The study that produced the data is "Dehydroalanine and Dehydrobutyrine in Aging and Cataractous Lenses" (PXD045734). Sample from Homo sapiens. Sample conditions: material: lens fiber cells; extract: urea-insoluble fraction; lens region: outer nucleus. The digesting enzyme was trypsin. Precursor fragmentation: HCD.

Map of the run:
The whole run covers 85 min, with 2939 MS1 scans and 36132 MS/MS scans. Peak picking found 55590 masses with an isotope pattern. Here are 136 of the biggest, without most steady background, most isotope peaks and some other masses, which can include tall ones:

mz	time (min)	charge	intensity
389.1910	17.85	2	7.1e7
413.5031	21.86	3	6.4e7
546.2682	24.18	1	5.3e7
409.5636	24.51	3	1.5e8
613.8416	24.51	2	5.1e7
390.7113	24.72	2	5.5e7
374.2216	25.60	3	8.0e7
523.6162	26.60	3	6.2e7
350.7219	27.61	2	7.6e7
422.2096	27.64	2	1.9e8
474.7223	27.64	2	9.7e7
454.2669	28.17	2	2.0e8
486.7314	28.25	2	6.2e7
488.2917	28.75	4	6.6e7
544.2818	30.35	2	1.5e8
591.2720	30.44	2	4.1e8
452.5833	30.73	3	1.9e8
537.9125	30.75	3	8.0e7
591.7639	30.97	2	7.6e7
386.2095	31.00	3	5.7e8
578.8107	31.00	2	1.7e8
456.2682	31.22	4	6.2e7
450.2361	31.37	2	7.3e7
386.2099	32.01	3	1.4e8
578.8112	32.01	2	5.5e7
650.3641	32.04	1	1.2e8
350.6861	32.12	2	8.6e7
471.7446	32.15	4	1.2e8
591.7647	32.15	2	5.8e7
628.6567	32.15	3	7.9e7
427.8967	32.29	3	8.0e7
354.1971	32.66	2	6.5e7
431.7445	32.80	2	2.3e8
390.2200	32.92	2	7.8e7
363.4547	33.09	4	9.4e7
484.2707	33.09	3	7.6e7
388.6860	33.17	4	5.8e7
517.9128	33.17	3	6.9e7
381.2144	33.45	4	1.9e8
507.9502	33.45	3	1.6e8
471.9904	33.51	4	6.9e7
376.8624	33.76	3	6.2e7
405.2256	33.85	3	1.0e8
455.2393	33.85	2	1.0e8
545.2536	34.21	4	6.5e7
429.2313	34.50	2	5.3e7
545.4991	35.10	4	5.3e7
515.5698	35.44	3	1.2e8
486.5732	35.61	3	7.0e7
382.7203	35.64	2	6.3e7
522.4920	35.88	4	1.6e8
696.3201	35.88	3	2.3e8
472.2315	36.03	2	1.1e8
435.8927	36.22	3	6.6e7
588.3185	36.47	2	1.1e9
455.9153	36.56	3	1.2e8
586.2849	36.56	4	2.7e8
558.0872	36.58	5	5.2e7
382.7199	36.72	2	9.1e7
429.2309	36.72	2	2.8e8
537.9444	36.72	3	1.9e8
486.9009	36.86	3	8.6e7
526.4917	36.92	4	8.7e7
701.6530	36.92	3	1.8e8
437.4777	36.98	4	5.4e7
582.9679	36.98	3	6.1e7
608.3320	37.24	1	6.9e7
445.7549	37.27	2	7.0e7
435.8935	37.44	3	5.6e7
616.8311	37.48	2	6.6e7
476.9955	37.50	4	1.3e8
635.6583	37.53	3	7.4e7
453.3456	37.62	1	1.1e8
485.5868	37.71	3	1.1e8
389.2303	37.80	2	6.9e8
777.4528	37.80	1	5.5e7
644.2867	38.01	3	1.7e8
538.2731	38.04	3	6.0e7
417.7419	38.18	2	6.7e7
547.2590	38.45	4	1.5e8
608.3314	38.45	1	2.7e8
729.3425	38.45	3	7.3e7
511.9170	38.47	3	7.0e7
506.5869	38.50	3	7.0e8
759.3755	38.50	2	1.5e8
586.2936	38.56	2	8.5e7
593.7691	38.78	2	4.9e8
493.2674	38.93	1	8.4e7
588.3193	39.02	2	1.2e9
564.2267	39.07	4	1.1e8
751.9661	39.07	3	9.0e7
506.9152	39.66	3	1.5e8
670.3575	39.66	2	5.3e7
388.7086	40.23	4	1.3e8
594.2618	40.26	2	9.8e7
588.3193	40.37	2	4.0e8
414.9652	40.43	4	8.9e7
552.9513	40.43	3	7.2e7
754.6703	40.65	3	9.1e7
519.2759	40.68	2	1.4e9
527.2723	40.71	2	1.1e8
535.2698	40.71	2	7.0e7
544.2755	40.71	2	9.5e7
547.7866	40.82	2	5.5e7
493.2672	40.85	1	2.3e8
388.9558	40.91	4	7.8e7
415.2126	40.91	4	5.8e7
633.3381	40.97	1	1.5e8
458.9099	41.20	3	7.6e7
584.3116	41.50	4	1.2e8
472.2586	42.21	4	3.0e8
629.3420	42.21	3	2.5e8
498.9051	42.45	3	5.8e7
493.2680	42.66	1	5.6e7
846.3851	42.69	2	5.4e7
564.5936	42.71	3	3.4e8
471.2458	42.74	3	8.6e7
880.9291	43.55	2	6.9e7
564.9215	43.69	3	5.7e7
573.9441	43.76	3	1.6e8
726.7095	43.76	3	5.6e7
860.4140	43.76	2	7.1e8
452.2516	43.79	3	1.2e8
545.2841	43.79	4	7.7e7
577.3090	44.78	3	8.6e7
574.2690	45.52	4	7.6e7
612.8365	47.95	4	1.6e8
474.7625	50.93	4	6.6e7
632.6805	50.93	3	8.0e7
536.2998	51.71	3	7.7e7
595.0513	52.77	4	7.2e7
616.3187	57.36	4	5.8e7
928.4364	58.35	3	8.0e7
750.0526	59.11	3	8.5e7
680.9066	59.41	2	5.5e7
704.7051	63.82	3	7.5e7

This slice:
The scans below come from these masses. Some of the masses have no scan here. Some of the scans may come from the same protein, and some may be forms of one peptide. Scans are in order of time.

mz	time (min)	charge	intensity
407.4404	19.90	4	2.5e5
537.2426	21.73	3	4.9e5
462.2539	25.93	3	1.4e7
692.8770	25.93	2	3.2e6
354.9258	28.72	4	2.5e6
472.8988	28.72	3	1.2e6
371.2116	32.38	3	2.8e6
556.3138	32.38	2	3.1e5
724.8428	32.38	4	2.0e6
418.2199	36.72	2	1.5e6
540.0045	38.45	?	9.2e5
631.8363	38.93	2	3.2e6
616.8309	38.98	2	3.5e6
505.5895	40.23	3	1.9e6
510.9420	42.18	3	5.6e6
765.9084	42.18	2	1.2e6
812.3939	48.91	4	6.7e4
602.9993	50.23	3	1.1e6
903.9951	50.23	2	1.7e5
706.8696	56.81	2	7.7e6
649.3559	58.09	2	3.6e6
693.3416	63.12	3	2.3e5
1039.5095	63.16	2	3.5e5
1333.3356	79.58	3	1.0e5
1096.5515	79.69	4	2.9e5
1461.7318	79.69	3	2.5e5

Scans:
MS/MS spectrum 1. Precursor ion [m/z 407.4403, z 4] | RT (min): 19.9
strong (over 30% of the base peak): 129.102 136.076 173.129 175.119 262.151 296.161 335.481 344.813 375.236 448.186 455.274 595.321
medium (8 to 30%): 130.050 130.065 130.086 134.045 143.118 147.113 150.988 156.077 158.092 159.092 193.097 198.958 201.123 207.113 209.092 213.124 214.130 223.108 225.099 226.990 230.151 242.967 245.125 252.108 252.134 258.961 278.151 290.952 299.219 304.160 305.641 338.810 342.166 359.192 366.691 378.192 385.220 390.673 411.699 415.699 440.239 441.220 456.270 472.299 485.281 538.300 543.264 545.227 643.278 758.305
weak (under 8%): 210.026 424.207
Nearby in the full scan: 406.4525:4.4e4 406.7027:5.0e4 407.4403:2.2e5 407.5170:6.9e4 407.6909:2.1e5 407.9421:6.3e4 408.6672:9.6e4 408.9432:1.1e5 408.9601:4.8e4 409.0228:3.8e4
Assignments:
y1 +R	175.119
y2 +S	262.151
y3 +I	375.236
y4 +Y	538.300
y5 +G	595.321
y6^2 +H	366.691
y7^2 +D	424.207
b2 +HN	252.108
b6^2	390.673
b7^2 +D	448.186
b8^3 +H	344.813
b9^2 +G	545.227
y1-NH3	158.092
y2-NH3	245.125
int. IS-CO	173.129
int. IS	201.123
Y immonium	136.076
Candidate: HNERQDDHGYISR
Confidence: near certain

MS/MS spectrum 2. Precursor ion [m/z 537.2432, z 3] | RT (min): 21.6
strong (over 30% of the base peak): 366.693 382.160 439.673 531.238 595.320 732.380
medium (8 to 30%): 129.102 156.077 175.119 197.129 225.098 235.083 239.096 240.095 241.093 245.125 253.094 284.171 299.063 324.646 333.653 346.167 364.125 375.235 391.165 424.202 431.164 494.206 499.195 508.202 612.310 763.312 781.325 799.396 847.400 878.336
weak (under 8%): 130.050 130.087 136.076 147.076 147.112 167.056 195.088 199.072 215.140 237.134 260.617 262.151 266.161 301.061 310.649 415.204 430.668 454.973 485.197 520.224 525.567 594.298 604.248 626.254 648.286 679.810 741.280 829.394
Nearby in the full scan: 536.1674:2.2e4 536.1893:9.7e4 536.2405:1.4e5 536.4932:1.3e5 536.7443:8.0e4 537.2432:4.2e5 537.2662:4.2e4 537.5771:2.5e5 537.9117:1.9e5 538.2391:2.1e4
Compared with scan 1, the neutral mass is about 17.02 Da lighter. The peaks in common include that scan's y1, y2, y3, y5, y6^2 and y7^2. Moved by the same mass, divided by the ion's charge: that scan's b2 to 235.083, b6^2 to 382.160, b7^2 to 439.673.
Assignments:
y1 +R	175.119
y2 +S	262.151
y3 +I	375.235
y5 +GY	595.320
y6 +H	732.380
y6^2	366.693
y7 +D	847.400
y7^2	424.202
b2 +HN[Ammonia-loss]	235.083
b3 +E	364.125
b4 +R	520.224
b4^2	260.617
b5 +Q	648.286
b5^2	324.646
b6 +D	763.312
b6^2	382.160
b7 +D	878.336
b7^2	439.673
b8^2 +H	508.202
y2-NH3	245.125
y7-H2O	829.394
y7-H2O^2	415.204
y11-NH3^2	679.810
b7-H2O^2	430.668
b7-NH3^2	431.164
b8-H2O^2	499.195
p-H2O^3	531.238
int. HG	195.088
int. DH-CO	225.098
int. DH	253.094
Y immonium	136.076
Candidate: HN[Ammonia-loss]ERQDDHGYISR
Confidence: likely

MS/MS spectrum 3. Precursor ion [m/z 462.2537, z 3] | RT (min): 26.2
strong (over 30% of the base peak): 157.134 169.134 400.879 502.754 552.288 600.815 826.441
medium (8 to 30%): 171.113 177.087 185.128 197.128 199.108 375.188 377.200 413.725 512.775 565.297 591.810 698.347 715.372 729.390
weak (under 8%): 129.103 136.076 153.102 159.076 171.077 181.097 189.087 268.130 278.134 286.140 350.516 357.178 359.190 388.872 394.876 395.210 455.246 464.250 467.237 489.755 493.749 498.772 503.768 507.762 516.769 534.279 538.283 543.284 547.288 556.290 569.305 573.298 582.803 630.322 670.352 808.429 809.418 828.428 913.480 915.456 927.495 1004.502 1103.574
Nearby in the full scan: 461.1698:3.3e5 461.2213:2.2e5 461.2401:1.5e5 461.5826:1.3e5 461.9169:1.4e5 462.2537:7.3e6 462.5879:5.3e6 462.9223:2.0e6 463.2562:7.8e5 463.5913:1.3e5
Assignments:
y2 +SA	177.087
y3 +T	278.134
y4 +P	375.188
y9	1004.502
y9^2	502.754
y10 +V	1103.574
y10^2	552.288
y11^2 +P	600.815
y11^3	400.879
b2 +AI	185.128
y2-H2O	159.076
y4-H2O	357.178
y9-H2O^2	493.749
y10-H2O^2	543.284
y11-H2O^2	591.810
a2	157.134
int. PV-CO	169.134
int. TS-H2O	171.077
int. PT-CO	171.113
int. PT-H2O	181.097
int. TS	189.087
int. PV	197.128
int. PT	199.108
int. PTS-H2O	268.130
int. PTS	286.140
int. PVSRE	569.305
int. PVSREE	698.347
Candidate: AIPVSREEKPTSA
Confidence: near certain

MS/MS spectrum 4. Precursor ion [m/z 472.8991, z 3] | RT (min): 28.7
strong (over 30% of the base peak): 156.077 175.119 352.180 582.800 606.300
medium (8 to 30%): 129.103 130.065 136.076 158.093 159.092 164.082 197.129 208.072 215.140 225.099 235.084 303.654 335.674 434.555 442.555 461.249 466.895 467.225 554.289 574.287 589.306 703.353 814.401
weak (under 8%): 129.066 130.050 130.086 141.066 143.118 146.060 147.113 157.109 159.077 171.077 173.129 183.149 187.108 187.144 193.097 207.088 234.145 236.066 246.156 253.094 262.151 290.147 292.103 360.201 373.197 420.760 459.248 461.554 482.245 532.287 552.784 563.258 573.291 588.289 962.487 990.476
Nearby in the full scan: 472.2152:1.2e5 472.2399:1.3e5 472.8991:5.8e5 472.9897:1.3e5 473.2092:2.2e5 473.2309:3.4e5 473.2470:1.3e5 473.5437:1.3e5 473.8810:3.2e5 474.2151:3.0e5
Assignments:
y1 +R	175.119
y3 +FH	459.248
y4 +E	588.289
y8^2	554.289
y9^2 +G	582.800
y10^3 +H	434.555
b2 +DH	253.094
y1-H2O	157.109
y1-NH3	158.093
y6-NH3	814.401
y9-NH3^2	574.287
b2-H2O	235.084
b3-H2O	292.103
a2	225.099
p-H2O^3	466.895
p-NH3^3	467.225
Y immonium	136.076
Candidate: DHGYISREFHR
Confidence: near certain

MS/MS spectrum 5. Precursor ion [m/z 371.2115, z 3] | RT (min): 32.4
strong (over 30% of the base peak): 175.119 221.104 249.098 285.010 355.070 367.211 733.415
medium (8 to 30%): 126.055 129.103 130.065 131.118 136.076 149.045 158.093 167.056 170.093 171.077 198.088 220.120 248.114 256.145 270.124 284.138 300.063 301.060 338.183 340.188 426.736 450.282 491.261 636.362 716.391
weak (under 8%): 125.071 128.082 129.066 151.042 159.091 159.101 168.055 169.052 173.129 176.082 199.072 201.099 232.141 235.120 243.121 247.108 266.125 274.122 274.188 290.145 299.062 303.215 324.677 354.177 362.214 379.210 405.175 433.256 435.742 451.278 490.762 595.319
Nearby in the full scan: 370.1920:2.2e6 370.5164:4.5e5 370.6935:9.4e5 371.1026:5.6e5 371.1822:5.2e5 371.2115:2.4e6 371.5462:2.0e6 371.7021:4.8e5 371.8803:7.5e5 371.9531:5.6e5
Assignments:
y1 +R	175.119
y2 +K	303.215
y3 +F	450.282
y4 +W	636.362
y5 +P	733.415
y5^2	367.211
y6^2 +H	435.742
b3 +IQH	379.210
y1-NH3	158.093
y3-NH3	433.256
y5-NH3	716.391
y7-NH3^2	491.261
W immonium	159.091
Candidate: IQHPWFKR
Confidence: near certain

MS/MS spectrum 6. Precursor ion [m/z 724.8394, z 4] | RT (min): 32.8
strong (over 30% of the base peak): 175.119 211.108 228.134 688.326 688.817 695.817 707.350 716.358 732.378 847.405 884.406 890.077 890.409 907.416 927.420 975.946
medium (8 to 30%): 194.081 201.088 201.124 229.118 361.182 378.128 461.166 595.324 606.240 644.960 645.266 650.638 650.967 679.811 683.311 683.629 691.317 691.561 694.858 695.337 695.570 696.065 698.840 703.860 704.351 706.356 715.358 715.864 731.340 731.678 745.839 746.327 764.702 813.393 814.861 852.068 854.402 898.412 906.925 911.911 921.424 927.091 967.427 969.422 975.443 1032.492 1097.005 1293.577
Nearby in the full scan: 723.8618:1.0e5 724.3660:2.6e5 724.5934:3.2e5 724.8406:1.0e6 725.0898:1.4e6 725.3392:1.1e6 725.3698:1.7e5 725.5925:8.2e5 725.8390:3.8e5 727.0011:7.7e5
Assignments:
y1 +R	175.119
y5	595.324
y6 +H	732.378
y7 +D	847.405
y11^2	688.817
y12^2 +N[Deamidated]	746.327
y13^2 +H	814.861
y15^2 +GK	907.416
y16^2 +H	975.946
y16^3	650.967
y17^2 +I	1032.492
y18^2 +E	1097.005
y18^3	731.678
y19^3 +V	764.702
y21^3 +DF	852.068
y22^3 +D	890.409
b2 +VQ	228.134
y6-NH3	715.358
y11-H2O^2	679.811
y15-H2O^2	898.412
y16-NH3^2	967.427
b2-NH3	211.108
int. IS	201.124
int. VE	229.118
int. DDF	378.128
Candidate: VQDDFVEIHGKHN[Deamidated]ERQ[Deamidated]DDHGYISR
Confidence: near certain

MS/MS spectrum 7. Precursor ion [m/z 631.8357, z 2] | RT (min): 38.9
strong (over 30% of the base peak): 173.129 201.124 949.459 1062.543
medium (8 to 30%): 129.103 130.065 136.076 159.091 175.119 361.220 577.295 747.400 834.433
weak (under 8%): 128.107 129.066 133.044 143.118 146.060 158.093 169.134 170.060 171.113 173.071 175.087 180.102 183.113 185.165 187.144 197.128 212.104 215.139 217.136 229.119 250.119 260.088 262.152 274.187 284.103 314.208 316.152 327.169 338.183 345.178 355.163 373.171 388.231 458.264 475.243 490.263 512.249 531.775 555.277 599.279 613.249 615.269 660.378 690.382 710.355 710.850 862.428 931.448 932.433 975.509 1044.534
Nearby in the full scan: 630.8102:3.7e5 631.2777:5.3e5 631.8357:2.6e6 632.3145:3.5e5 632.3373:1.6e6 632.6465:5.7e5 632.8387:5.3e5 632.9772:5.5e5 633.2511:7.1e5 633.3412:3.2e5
Assignments:
y2 +RS	262.152
y3 +V	361.220
y4 +E	490.263
y5 +S	577.295
y6 +I	690.382
y7 +G	747.400
y8 +S	834.433
y9 +D	949.459
y10 +L	1062.543
y10^2	531.775
b2 +TV	201.124
b3 +L	314.208
y9-H2O	931.448
y9-NH3	932.433
y10-H2O	1044.534
b2-H2O	183.113
b6-H2O	555.277
a2	173.129
int. GI-CO	143.118
int. GI	171.113
int. LD	229.119
int. DSG	260.088
int. LDS	316.152
int. SGIS	345.178
int. LDSG	373.171
Candidate: TVLDSGISEVRS
Confidence: near certain

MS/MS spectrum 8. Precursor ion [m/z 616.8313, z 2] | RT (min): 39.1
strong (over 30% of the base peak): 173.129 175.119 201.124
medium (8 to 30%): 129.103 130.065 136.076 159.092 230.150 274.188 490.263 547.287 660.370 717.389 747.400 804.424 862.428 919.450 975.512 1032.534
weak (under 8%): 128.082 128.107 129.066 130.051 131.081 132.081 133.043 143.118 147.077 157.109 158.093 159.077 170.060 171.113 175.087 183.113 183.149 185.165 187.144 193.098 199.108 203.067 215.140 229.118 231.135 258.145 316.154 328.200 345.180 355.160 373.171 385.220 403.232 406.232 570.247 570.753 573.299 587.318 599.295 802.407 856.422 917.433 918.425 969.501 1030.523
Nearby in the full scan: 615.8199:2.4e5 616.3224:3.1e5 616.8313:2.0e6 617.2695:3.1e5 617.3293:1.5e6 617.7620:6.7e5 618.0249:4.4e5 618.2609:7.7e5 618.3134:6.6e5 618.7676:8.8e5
Assignments:
y1 +R	175.119
y2 +V	274.188
y4 +SE[Carbamidomethyl]	547.287
y5 +I	660.370
y6 +G	717.389
y7 +S	804.424
y8 +D	919.450
y9 +L	1032.534
b2 +TV	201.124
y1-H2O	157.109
y1-NH3	158.093
b2-H2O	183.113
a2	173.129
int. GI-CO	143.118
int. GI	171.113
int. DS	203.067
int. LD	229.118
int. SGI	258.145
int. LDS	316.154
int. SGIS	345.180
int. SE[Carbamidomethyl]V-H2O	355.160
int. SE[Carbamidomethyl]V	373.171
Candidate: TVLDSGISE[Carbamidomethyl]VR
Confidence: long shot
Could also be: TVLD[Carbamidomethyl]SGISEVR (long shot)
The doubt is over which residue is modified.

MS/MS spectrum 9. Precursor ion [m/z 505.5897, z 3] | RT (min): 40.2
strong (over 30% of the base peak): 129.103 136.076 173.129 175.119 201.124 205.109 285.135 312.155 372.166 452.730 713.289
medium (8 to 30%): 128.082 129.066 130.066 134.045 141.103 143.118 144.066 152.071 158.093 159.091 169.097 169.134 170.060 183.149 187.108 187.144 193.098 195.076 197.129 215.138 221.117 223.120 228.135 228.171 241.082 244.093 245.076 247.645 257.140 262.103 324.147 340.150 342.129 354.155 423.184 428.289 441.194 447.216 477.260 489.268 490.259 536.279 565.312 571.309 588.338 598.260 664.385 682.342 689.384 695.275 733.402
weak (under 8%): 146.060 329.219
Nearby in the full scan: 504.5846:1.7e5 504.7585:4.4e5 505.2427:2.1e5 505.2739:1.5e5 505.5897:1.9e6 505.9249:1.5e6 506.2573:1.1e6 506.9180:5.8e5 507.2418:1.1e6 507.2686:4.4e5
Assignments:
y1 +D	134.045
y2 +Q	262.103
y4 +KV	489.268
y5 +V	588.338
y6 +T	689.384
b2 +HF	285.135
b3 +S	372.166
b5 +PE	598.260
b6 +D	713.289
y2-H2O	244.093
y2-NH3	245.076
y5-NH3	571.309
b3-H2O	354.155
b6-H2O	695.275
a2	257.140
int. TVK	329.219
int. PED	342.129
int. TVKV	428.289
Candidate: HFSPEDLTVKVQD
Confidence: near certain

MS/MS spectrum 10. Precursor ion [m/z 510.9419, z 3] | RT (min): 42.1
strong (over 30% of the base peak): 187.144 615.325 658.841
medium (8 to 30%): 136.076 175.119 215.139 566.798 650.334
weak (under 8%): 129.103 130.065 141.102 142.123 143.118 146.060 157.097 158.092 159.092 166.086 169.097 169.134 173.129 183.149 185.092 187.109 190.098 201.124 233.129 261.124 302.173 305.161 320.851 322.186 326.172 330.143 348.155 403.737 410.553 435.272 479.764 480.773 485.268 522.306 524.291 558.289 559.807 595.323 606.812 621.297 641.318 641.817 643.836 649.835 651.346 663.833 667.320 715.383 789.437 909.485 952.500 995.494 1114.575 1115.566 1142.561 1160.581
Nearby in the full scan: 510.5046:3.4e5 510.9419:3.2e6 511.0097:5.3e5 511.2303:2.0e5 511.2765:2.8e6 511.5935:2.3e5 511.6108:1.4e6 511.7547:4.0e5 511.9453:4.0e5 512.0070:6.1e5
Assignments:
y1 +R	175.119
y2 +F	322.186
y3 +L	435.272
y4 +S	522.306
y6^2 +RQ	403.737
y7^2 +Y	485.268
y8^2 +Y	566.798
y9^2 +P	615.325
y9^3	410.553
y10^2 +S	658.841
y11^2 +I	715.383
b2 +TI	215.139
b3 +S	302.173
y1-NH3	158.092
y2-NH3	305.161
y6-NH3	789.437
y7-NH3	952.500
y8-H2O	1114.575
y8-NH3	1115.566
y8-NH3^2	558.289
y9-NH3^2	606.812
y10-H2O^2	649.835
y10-NH3^2	650.334
a2	187.144
int. SP-CO	157.097
int. IS-CO	173.129
int. SP	185.092
int. IS	201.124
int. PY-CO	233.129
int. PY	261.124
int. SPY-H2O	330.143
int. SPY	348.155
Y immonium	136.076
Candidate: TISPYYRQSLFR
Confidence: near certain

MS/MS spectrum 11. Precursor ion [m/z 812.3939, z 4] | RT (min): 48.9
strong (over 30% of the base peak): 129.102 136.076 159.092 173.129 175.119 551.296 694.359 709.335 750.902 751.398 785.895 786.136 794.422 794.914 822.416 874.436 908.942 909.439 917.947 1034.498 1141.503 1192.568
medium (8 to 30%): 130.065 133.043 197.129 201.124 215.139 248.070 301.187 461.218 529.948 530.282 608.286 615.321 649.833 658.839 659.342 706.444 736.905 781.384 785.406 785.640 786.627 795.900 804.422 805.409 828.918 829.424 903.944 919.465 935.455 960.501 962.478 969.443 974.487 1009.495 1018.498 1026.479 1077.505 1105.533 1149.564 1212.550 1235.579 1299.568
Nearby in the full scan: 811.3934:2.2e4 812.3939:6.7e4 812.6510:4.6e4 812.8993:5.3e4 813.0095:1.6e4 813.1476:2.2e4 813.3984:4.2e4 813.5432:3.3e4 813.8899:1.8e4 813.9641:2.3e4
Assignments:
y3 +GPK	301.187
y4 +C[Carbamidomethyl]	461.218
y5 +F	608.286
y6 +T	709.335
y7 +L	822.416
y8 +M[Oxidation]	969.443
y9 +G	1026.479
y10 +D	1141.503
y11 +A	1212.550
y12 +S	1299.568
b9^2	551.296
b10^2 +Q	615.321
b11^2 +S	658.839
b12^2 +A	694.359
b13^2 +L	750.902
b14^2 +S	794.422
b14^3	529.948
b15^2 +C[Carbamidomethyl]	874.436
b16^2 +S	917.947
b17^2 +L	974.487
y1-H2O	129.102
y9-CH4SO	962.478
y10-CH4SO	1077.505
y12-CH4SO	1235.579
b11-H2O^2	649.833
b14-H2O^2	785.406
b14-NH3^2	785.895
b16-H2O^2	908.942
b16-NH3^2	909.439
b18-NH3^2	1009.495
int. LS-CO	173.129
int. LT-H2O	197.129
int. LS	201.124
int. LT	215.139
int. SC[Carbamidomethyl]	248.070
C(cam) immonium	133.043
Y immonium	136.076
b14^3+i	530.282
b11^2+i	659.342
b13^2+i	751.398
Candidate: RYRLPSNVDQSALSC[Carbamidomethyl]SLSADGM[Oxidation]LTFC[Carbamidomethyl]GPK
Confidence: near certain

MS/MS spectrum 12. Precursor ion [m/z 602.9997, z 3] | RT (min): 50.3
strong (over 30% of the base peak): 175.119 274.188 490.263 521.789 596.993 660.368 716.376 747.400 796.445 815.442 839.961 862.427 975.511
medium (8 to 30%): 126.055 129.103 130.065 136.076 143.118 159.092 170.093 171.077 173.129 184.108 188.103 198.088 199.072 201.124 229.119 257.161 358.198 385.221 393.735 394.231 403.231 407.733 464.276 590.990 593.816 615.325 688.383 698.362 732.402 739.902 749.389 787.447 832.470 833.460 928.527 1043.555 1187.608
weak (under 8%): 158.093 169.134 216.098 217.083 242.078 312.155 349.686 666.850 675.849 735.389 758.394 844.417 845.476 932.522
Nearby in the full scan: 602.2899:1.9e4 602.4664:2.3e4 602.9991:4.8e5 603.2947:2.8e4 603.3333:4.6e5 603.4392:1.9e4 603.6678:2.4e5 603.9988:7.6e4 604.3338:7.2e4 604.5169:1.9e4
Assignments:
y1 +R	175.119
y2 +V	274.188
y3 +E	403.231
y4 +S	490.263
y6 +GI	660.368
y7 +S	747.400
y8 +D	862.427
y9 +L	975.511
y13^2	739.902
y14^2 +L	796.445
y15^2 +S	839.961
b2 +QS	216.098
b7	832.470
y1-NH3	158.093
y2-NH3	257.161
y3-H2O	385.221
y8-H2O	844.417
y14-H2O^2	787.447
b2-H2O	198.088
b2-NH3	199.072
b3-NH3	312.155
b5-NH3	615.325
b6-NH3	716.376
b6-H2O^2	358.198
b7-NH3	815.442
b7-H2O^2	407.733
b8-NH3	928.527
b8-H2O^2	464.276
b9-NH3	1043.555
b9-H2O^2	521.789
b11-NH3	1187.608
b11-H2O^2	593.816
b14-H2O^2	758.394
a2	188.103
p-H2O^3	596.993
int. SL-CO	173.129
int. SL	201.124
int. SE	217.083
int. LD	229.119
Candidate: QSLFRTVLDSGISEVR
Confidence: near certain

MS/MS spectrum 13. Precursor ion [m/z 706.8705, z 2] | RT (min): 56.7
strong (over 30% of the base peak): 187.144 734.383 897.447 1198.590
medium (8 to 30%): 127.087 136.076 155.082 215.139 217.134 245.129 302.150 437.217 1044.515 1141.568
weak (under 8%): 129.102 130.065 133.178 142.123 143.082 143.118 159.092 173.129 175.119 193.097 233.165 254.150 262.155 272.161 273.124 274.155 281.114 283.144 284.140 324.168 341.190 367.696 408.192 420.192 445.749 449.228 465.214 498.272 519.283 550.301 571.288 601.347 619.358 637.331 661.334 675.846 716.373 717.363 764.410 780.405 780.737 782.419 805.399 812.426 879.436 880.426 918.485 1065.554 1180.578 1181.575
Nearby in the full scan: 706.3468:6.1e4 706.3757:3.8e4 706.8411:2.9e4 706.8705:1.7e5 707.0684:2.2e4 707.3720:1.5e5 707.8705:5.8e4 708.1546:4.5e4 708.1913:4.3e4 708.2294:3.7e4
Assignments:
y2 +FD	281.114
y4 +RL	550.301
y5 +S	637.331
y6 +P	734.383
y6^2	367.696
y7 +Y	897.447
y7^2	449.228
y8 +F	1044.515
y9 +P	1141.568
y9^2	571.288
y10 +G	1198.590
b2 +TL	215.139
b3 +G	272.161
y6-H2O	716.373
y6-NH3	717.363
y7-H2O	879.436
y7-NH3	880.426
y10-H2O	1180.578
b3-H2O	254.150
b5-H2O	498.272
b6-H2O	661.334
a2	187.144
int. GP-CO	127.087
int. GP	155.082
int. PF-CO	217.134
int. PF	245.129
int. GPF	302.150
int. PFY	408.192
int. GPFY	465.214
int. PSRLF	601.347
Y immonium	136.076
y10-H2O+i	1181.575
Candidate: TLGPFYPSRLFD
Confidence: near certain

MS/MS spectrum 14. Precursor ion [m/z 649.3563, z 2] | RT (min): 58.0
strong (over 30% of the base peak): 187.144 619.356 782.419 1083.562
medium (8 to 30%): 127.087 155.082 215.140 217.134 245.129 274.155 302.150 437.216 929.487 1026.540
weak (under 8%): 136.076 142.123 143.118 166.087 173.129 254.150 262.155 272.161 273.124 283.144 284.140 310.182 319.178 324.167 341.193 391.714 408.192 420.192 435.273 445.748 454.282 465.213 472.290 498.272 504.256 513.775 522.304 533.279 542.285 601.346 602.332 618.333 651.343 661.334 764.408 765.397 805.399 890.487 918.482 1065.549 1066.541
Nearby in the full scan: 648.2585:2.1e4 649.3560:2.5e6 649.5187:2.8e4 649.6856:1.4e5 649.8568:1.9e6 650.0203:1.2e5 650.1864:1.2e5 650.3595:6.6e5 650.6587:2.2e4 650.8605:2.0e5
Against scan 13, this peptide measures about 115.03 Da lighter. Recurring here: that scan's b2 and b3. Shifted by that mass, divided by the ion's charge: scan 13's y2 to 166.087 (y1 here), y4 to 435.273 (y3 here), y5 to 522.304 (y4 here), y6 to 619.356 (y5 here), y6^2 to 310.182 (y5^2 here).
Assignments:
y1 +F	166.087
y3 +RL	435.273
y4 +S	522.304
y5 +P	619.356
y5^2	310.182
y6 +Y	782.419
y6^2	391.714
y7 +F	929.487
y8 +P	1026.540
y8^2	513.775
y9 +G	1083.562
y9^2	542.285
b2 +TL	215.140
b3 +G	272.161
y5-H2O	601.346
y5-NH3	602.332
y6-H2O	764.408
y6-NH3	765.397
y9-H2O	1065.549
y9-NH3	1066.541
y9-H2O^2	533.279
b3-H2O	254.150
b5-H2O	498.272
b6-H2O	661.334
a2	187.144
int. GP-CO	127.087
int. GP	155.082
int. PF-CO	217.134
int. PF	245.129
int. GPF	302.150
int. PSR	341.193
int. PFY	408.192
int. GPFY	465.213
int. YPSR	504.256
Y immonium	136.076
Candidate: TLGPFYPSRLF
Confidence: near certain

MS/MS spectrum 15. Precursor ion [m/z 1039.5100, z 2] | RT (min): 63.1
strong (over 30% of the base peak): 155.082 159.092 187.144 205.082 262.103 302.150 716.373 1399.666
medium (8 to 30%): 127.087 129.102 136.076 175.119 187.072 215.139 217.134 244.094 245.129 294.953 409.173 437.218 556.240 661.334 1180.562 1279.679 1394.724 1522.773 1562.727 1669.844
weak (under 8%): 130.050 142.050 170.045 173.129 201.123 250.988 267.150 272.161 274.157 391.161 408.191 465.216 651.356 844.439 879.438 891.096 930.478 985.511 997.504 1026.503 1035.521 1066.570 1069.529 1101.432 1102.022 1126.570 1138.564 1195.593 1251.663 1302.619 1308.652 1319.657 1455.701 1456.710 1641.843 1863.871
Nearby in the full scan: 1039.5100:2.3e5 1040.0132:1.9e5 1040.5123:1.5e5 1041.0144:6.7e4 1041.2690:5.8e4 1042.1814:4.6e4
Compared with scan 13, this peptide measures about 665.28 Da heavier. Recurring here: scan 13's b2 and b3. Moved by the same mass: that scan's y5 to 1302.619 (y11 here), y6 to 1399.666 (y12 here), y7 to 1562.727 (y13 here), y10 to 1863.871 (y16 here).
Assignments:
y2 +EG	205.082
y3 +G	262.103
y4 +F	409.173
y5 +F	556.240
y11	1302.619
y12 +P	1399.666
y13 +Y	1562.727
y16 +GPF	1863.871
b2 +TL	215.139
b3 +G	272.161
b11	1279.679
b12 +D	1394.724
b13 +Q	1522.773
b14 +F	1669.844
y2-H2O	187.072
y3-H2O	244.094
y4-H2O	391.161
b6-H2O	661.334
a2	187.144
a14	1641.843
int. GP-CO	127.087
int. GP	155.082
int. PF-CO	217.134
int. PF	245.129
int. GPF	302.150
int. PFY	408.191
int. GPFY	465.216
int. PSRLFD	716.373
Y immonium	136.076
Candidate: TLGPFYPSRLFDQFFGEG
Confidence: near certain

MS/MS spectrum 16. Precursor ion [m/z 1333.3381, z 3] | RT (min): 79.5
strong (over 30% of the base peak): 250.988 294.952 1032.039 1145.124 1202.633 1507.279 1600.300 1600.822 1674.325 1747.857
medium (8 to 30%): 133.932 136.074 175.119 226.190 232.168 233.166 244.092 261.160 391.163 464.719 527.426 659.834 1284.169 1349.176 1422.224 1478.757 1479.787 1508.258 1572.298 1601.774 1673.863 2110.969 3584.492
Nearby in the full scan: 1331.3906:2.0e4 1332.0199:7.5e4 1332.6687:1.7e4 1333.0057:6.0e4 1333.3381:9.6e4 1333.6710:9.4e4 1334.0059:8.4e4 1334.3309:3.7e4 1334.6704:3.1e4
Assignments:
y1 +R	175.119
y17^2	1032.039
y19^2 +LL	1145.124
y20^2 +D	1202.633
y21^2 +Y	1284.169
y23^2 +FE	1422.224
y24^2 +L	1478.757
y25^2 +G	1507.279
y27^2 +GE	1600.300
y28^2 +F	1673.863
b2 +LF	261.160
y13-H2O	1600.822
a2	233.166
int. DQ	244.092
int. FDQ	391.163
Y immonium	136.074
Candidate: LFDQFFGEGLFEYDLLPFLSSTISPYYRQ[Deamidated]SLFR via the M+1 peak
Confidence: very likely

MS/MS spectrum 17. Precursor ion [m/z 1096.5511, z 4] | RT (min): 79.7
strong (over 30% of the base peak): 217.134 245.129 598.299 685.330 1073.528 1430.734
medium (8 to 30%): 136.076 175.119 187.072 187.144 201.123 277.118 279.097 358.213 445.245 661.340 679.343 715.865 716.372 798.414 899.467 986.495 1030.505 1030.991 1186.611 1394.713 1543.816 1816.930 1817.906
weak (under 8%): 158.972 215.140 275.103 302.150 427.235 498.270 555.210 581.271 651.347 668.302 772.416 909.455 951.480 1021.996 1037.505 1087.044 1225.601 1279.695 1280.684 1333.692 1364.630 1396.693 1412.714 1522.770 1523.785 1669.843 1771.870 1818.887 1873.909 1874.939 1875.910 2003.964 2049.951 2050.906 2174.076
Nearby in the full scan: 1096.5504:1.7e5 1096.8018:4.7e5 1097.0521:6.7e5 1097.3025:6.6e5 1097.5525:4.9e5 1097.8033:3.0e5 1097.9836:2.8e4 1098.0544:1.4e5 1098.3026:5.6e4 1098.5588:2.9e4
Compared with scan 15, the neutral mass is about 2305.17 Da heavier. The peaks in common include scan 15's b2, b11, b12, b13 and b14.
Assignments:
y1 +R	175.119
y4 +PYY	598.299
y5 +S	685.330
y6 +I	798.414
y7 +T	899.467
y8 +S	986.495
y9 +S	1073.528
y10 +L	1186.611
y11 +F	1333.692
y12 +P	1430.734
y12^2	715.865
y13 +L	1543.816
y13^2	772.416
b2 +TL	215.140
b6	679.343
b11	1279.695
b12 +D	1394.713
b13 +Q	1522.770
b14 +F	1669.843
b15 +F	1816.930
b16 +G	1873.909
b18^2 +EG	1030.505
b19^2 +L	1087.044
y4-NH3	581.271
y5-NH3	668.302
y12-H2O	1412.714
b5-H2O	498.270
b6-H2O	661.340
b18-NH3^2	1021.996
a2	187.144
a6	651.347
int. GE	187.072
int. LS	201.123
int. PF-CO	217.134
int. PF	245.129
int. FE	277.118
int. YD	279.097
int. GPF	302.150
int. LPF	358.213
int. PFLS	445.245
int. FEYD	555.210
int. PSRLFD	716.372
Y immonium	136.076
b13+i	1523.785
Candidate: TLGPFYPSRLFDQFFGEGLFEYDLLPFLSSTISPYYR
Confidence: near certain

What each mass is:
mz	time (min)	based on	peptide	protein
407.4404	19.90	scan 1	HNERQDDHGYISR	CRYAA
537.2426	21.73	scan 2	HN[Ammonia-loss]ERQDDHGYISR (uncertain)	CRYAA, if the peptide is right
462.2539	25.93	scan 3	AIPVSREEKPTSA	CRYAA
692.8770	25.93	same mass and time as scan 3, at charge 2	AIPVSREEKPTSA	CRYAA
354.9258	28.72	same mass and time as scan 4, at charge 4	DHGYISREFHR	CRYAA
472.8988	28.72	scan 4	DHGYISREFHR	CRYAA
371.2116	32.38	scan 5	IQHPWFKR	CRYAA
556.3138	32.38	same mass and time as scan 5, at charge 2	IQHPWFKR	CRYAA
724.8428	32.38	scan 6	VQDDFVEIHGKHN[Deamidated]ERQ[Deamidated]DDHGYISR	CRYAA
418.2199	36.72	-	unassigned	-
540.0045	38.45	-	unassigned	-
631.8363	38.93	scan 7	TVLDSGISEVRS	CRYAA
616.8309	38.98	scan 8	TVLDSGISE[Carbamidomethyl]VR (only a guess)	CRYAA, if the peptide is right
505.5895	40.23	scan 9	HFSPEDLTVKVQD	CRYAA
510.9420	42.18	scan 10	TISPYYRQSLFR	CRYAA
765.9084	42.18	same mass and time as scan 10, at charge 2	TISPYYRQSLFR	CRYAA
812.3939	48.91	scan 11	RYRLPSNVDQSALSC[Carbamidomethyl]SLSADGM[Oxidation]LTFC[Carbamidomethyl]GPK	CRYAA
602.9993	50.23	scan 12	QSLFRTVLDSGISEVR	CRYAA
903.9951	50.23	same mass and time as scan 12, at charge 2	QSLFRTVLDSGISEVR	CRYAA
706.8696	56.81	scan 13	TLGPFYPSRLFD	CRYAA
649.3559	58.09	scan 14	TLGPFYPSRLF	CRYAA
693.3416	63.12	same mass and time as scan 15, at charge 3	TLGPFYPSRLFDQFFGEG	CRYAA
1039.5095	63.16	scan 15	TLGPFYPSRLFDQFFGEG	CRYAA
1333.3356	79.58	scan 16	LFDQFFGEGLFEYDLLPFLSSTISPYYRQ[Deamidated]SLFR via the M+1 peak	CRYAA
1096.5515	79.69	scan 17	TLGPFYPSRLFDQFFGEGLFEYDLLPFLSSTISPYYR	CRYAA
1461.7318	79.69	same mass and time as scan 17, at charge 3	TLGPFYPSRLFDQFFGEGLFEYDLLPFLSSTISPYYR	CRYAA

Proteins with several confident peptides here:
- Scans 1, 3, 4, 5, 6, 7, 9, 10, 11, 12, 13, 14, 15, 16 and 17: 15 peptides of Alpha-crystallin A chain (CRYAA, P02489). These scans cover residues 5-66, 79-145 and 158-170 of its 173 residues. Scans 2 and 8 may belong here too.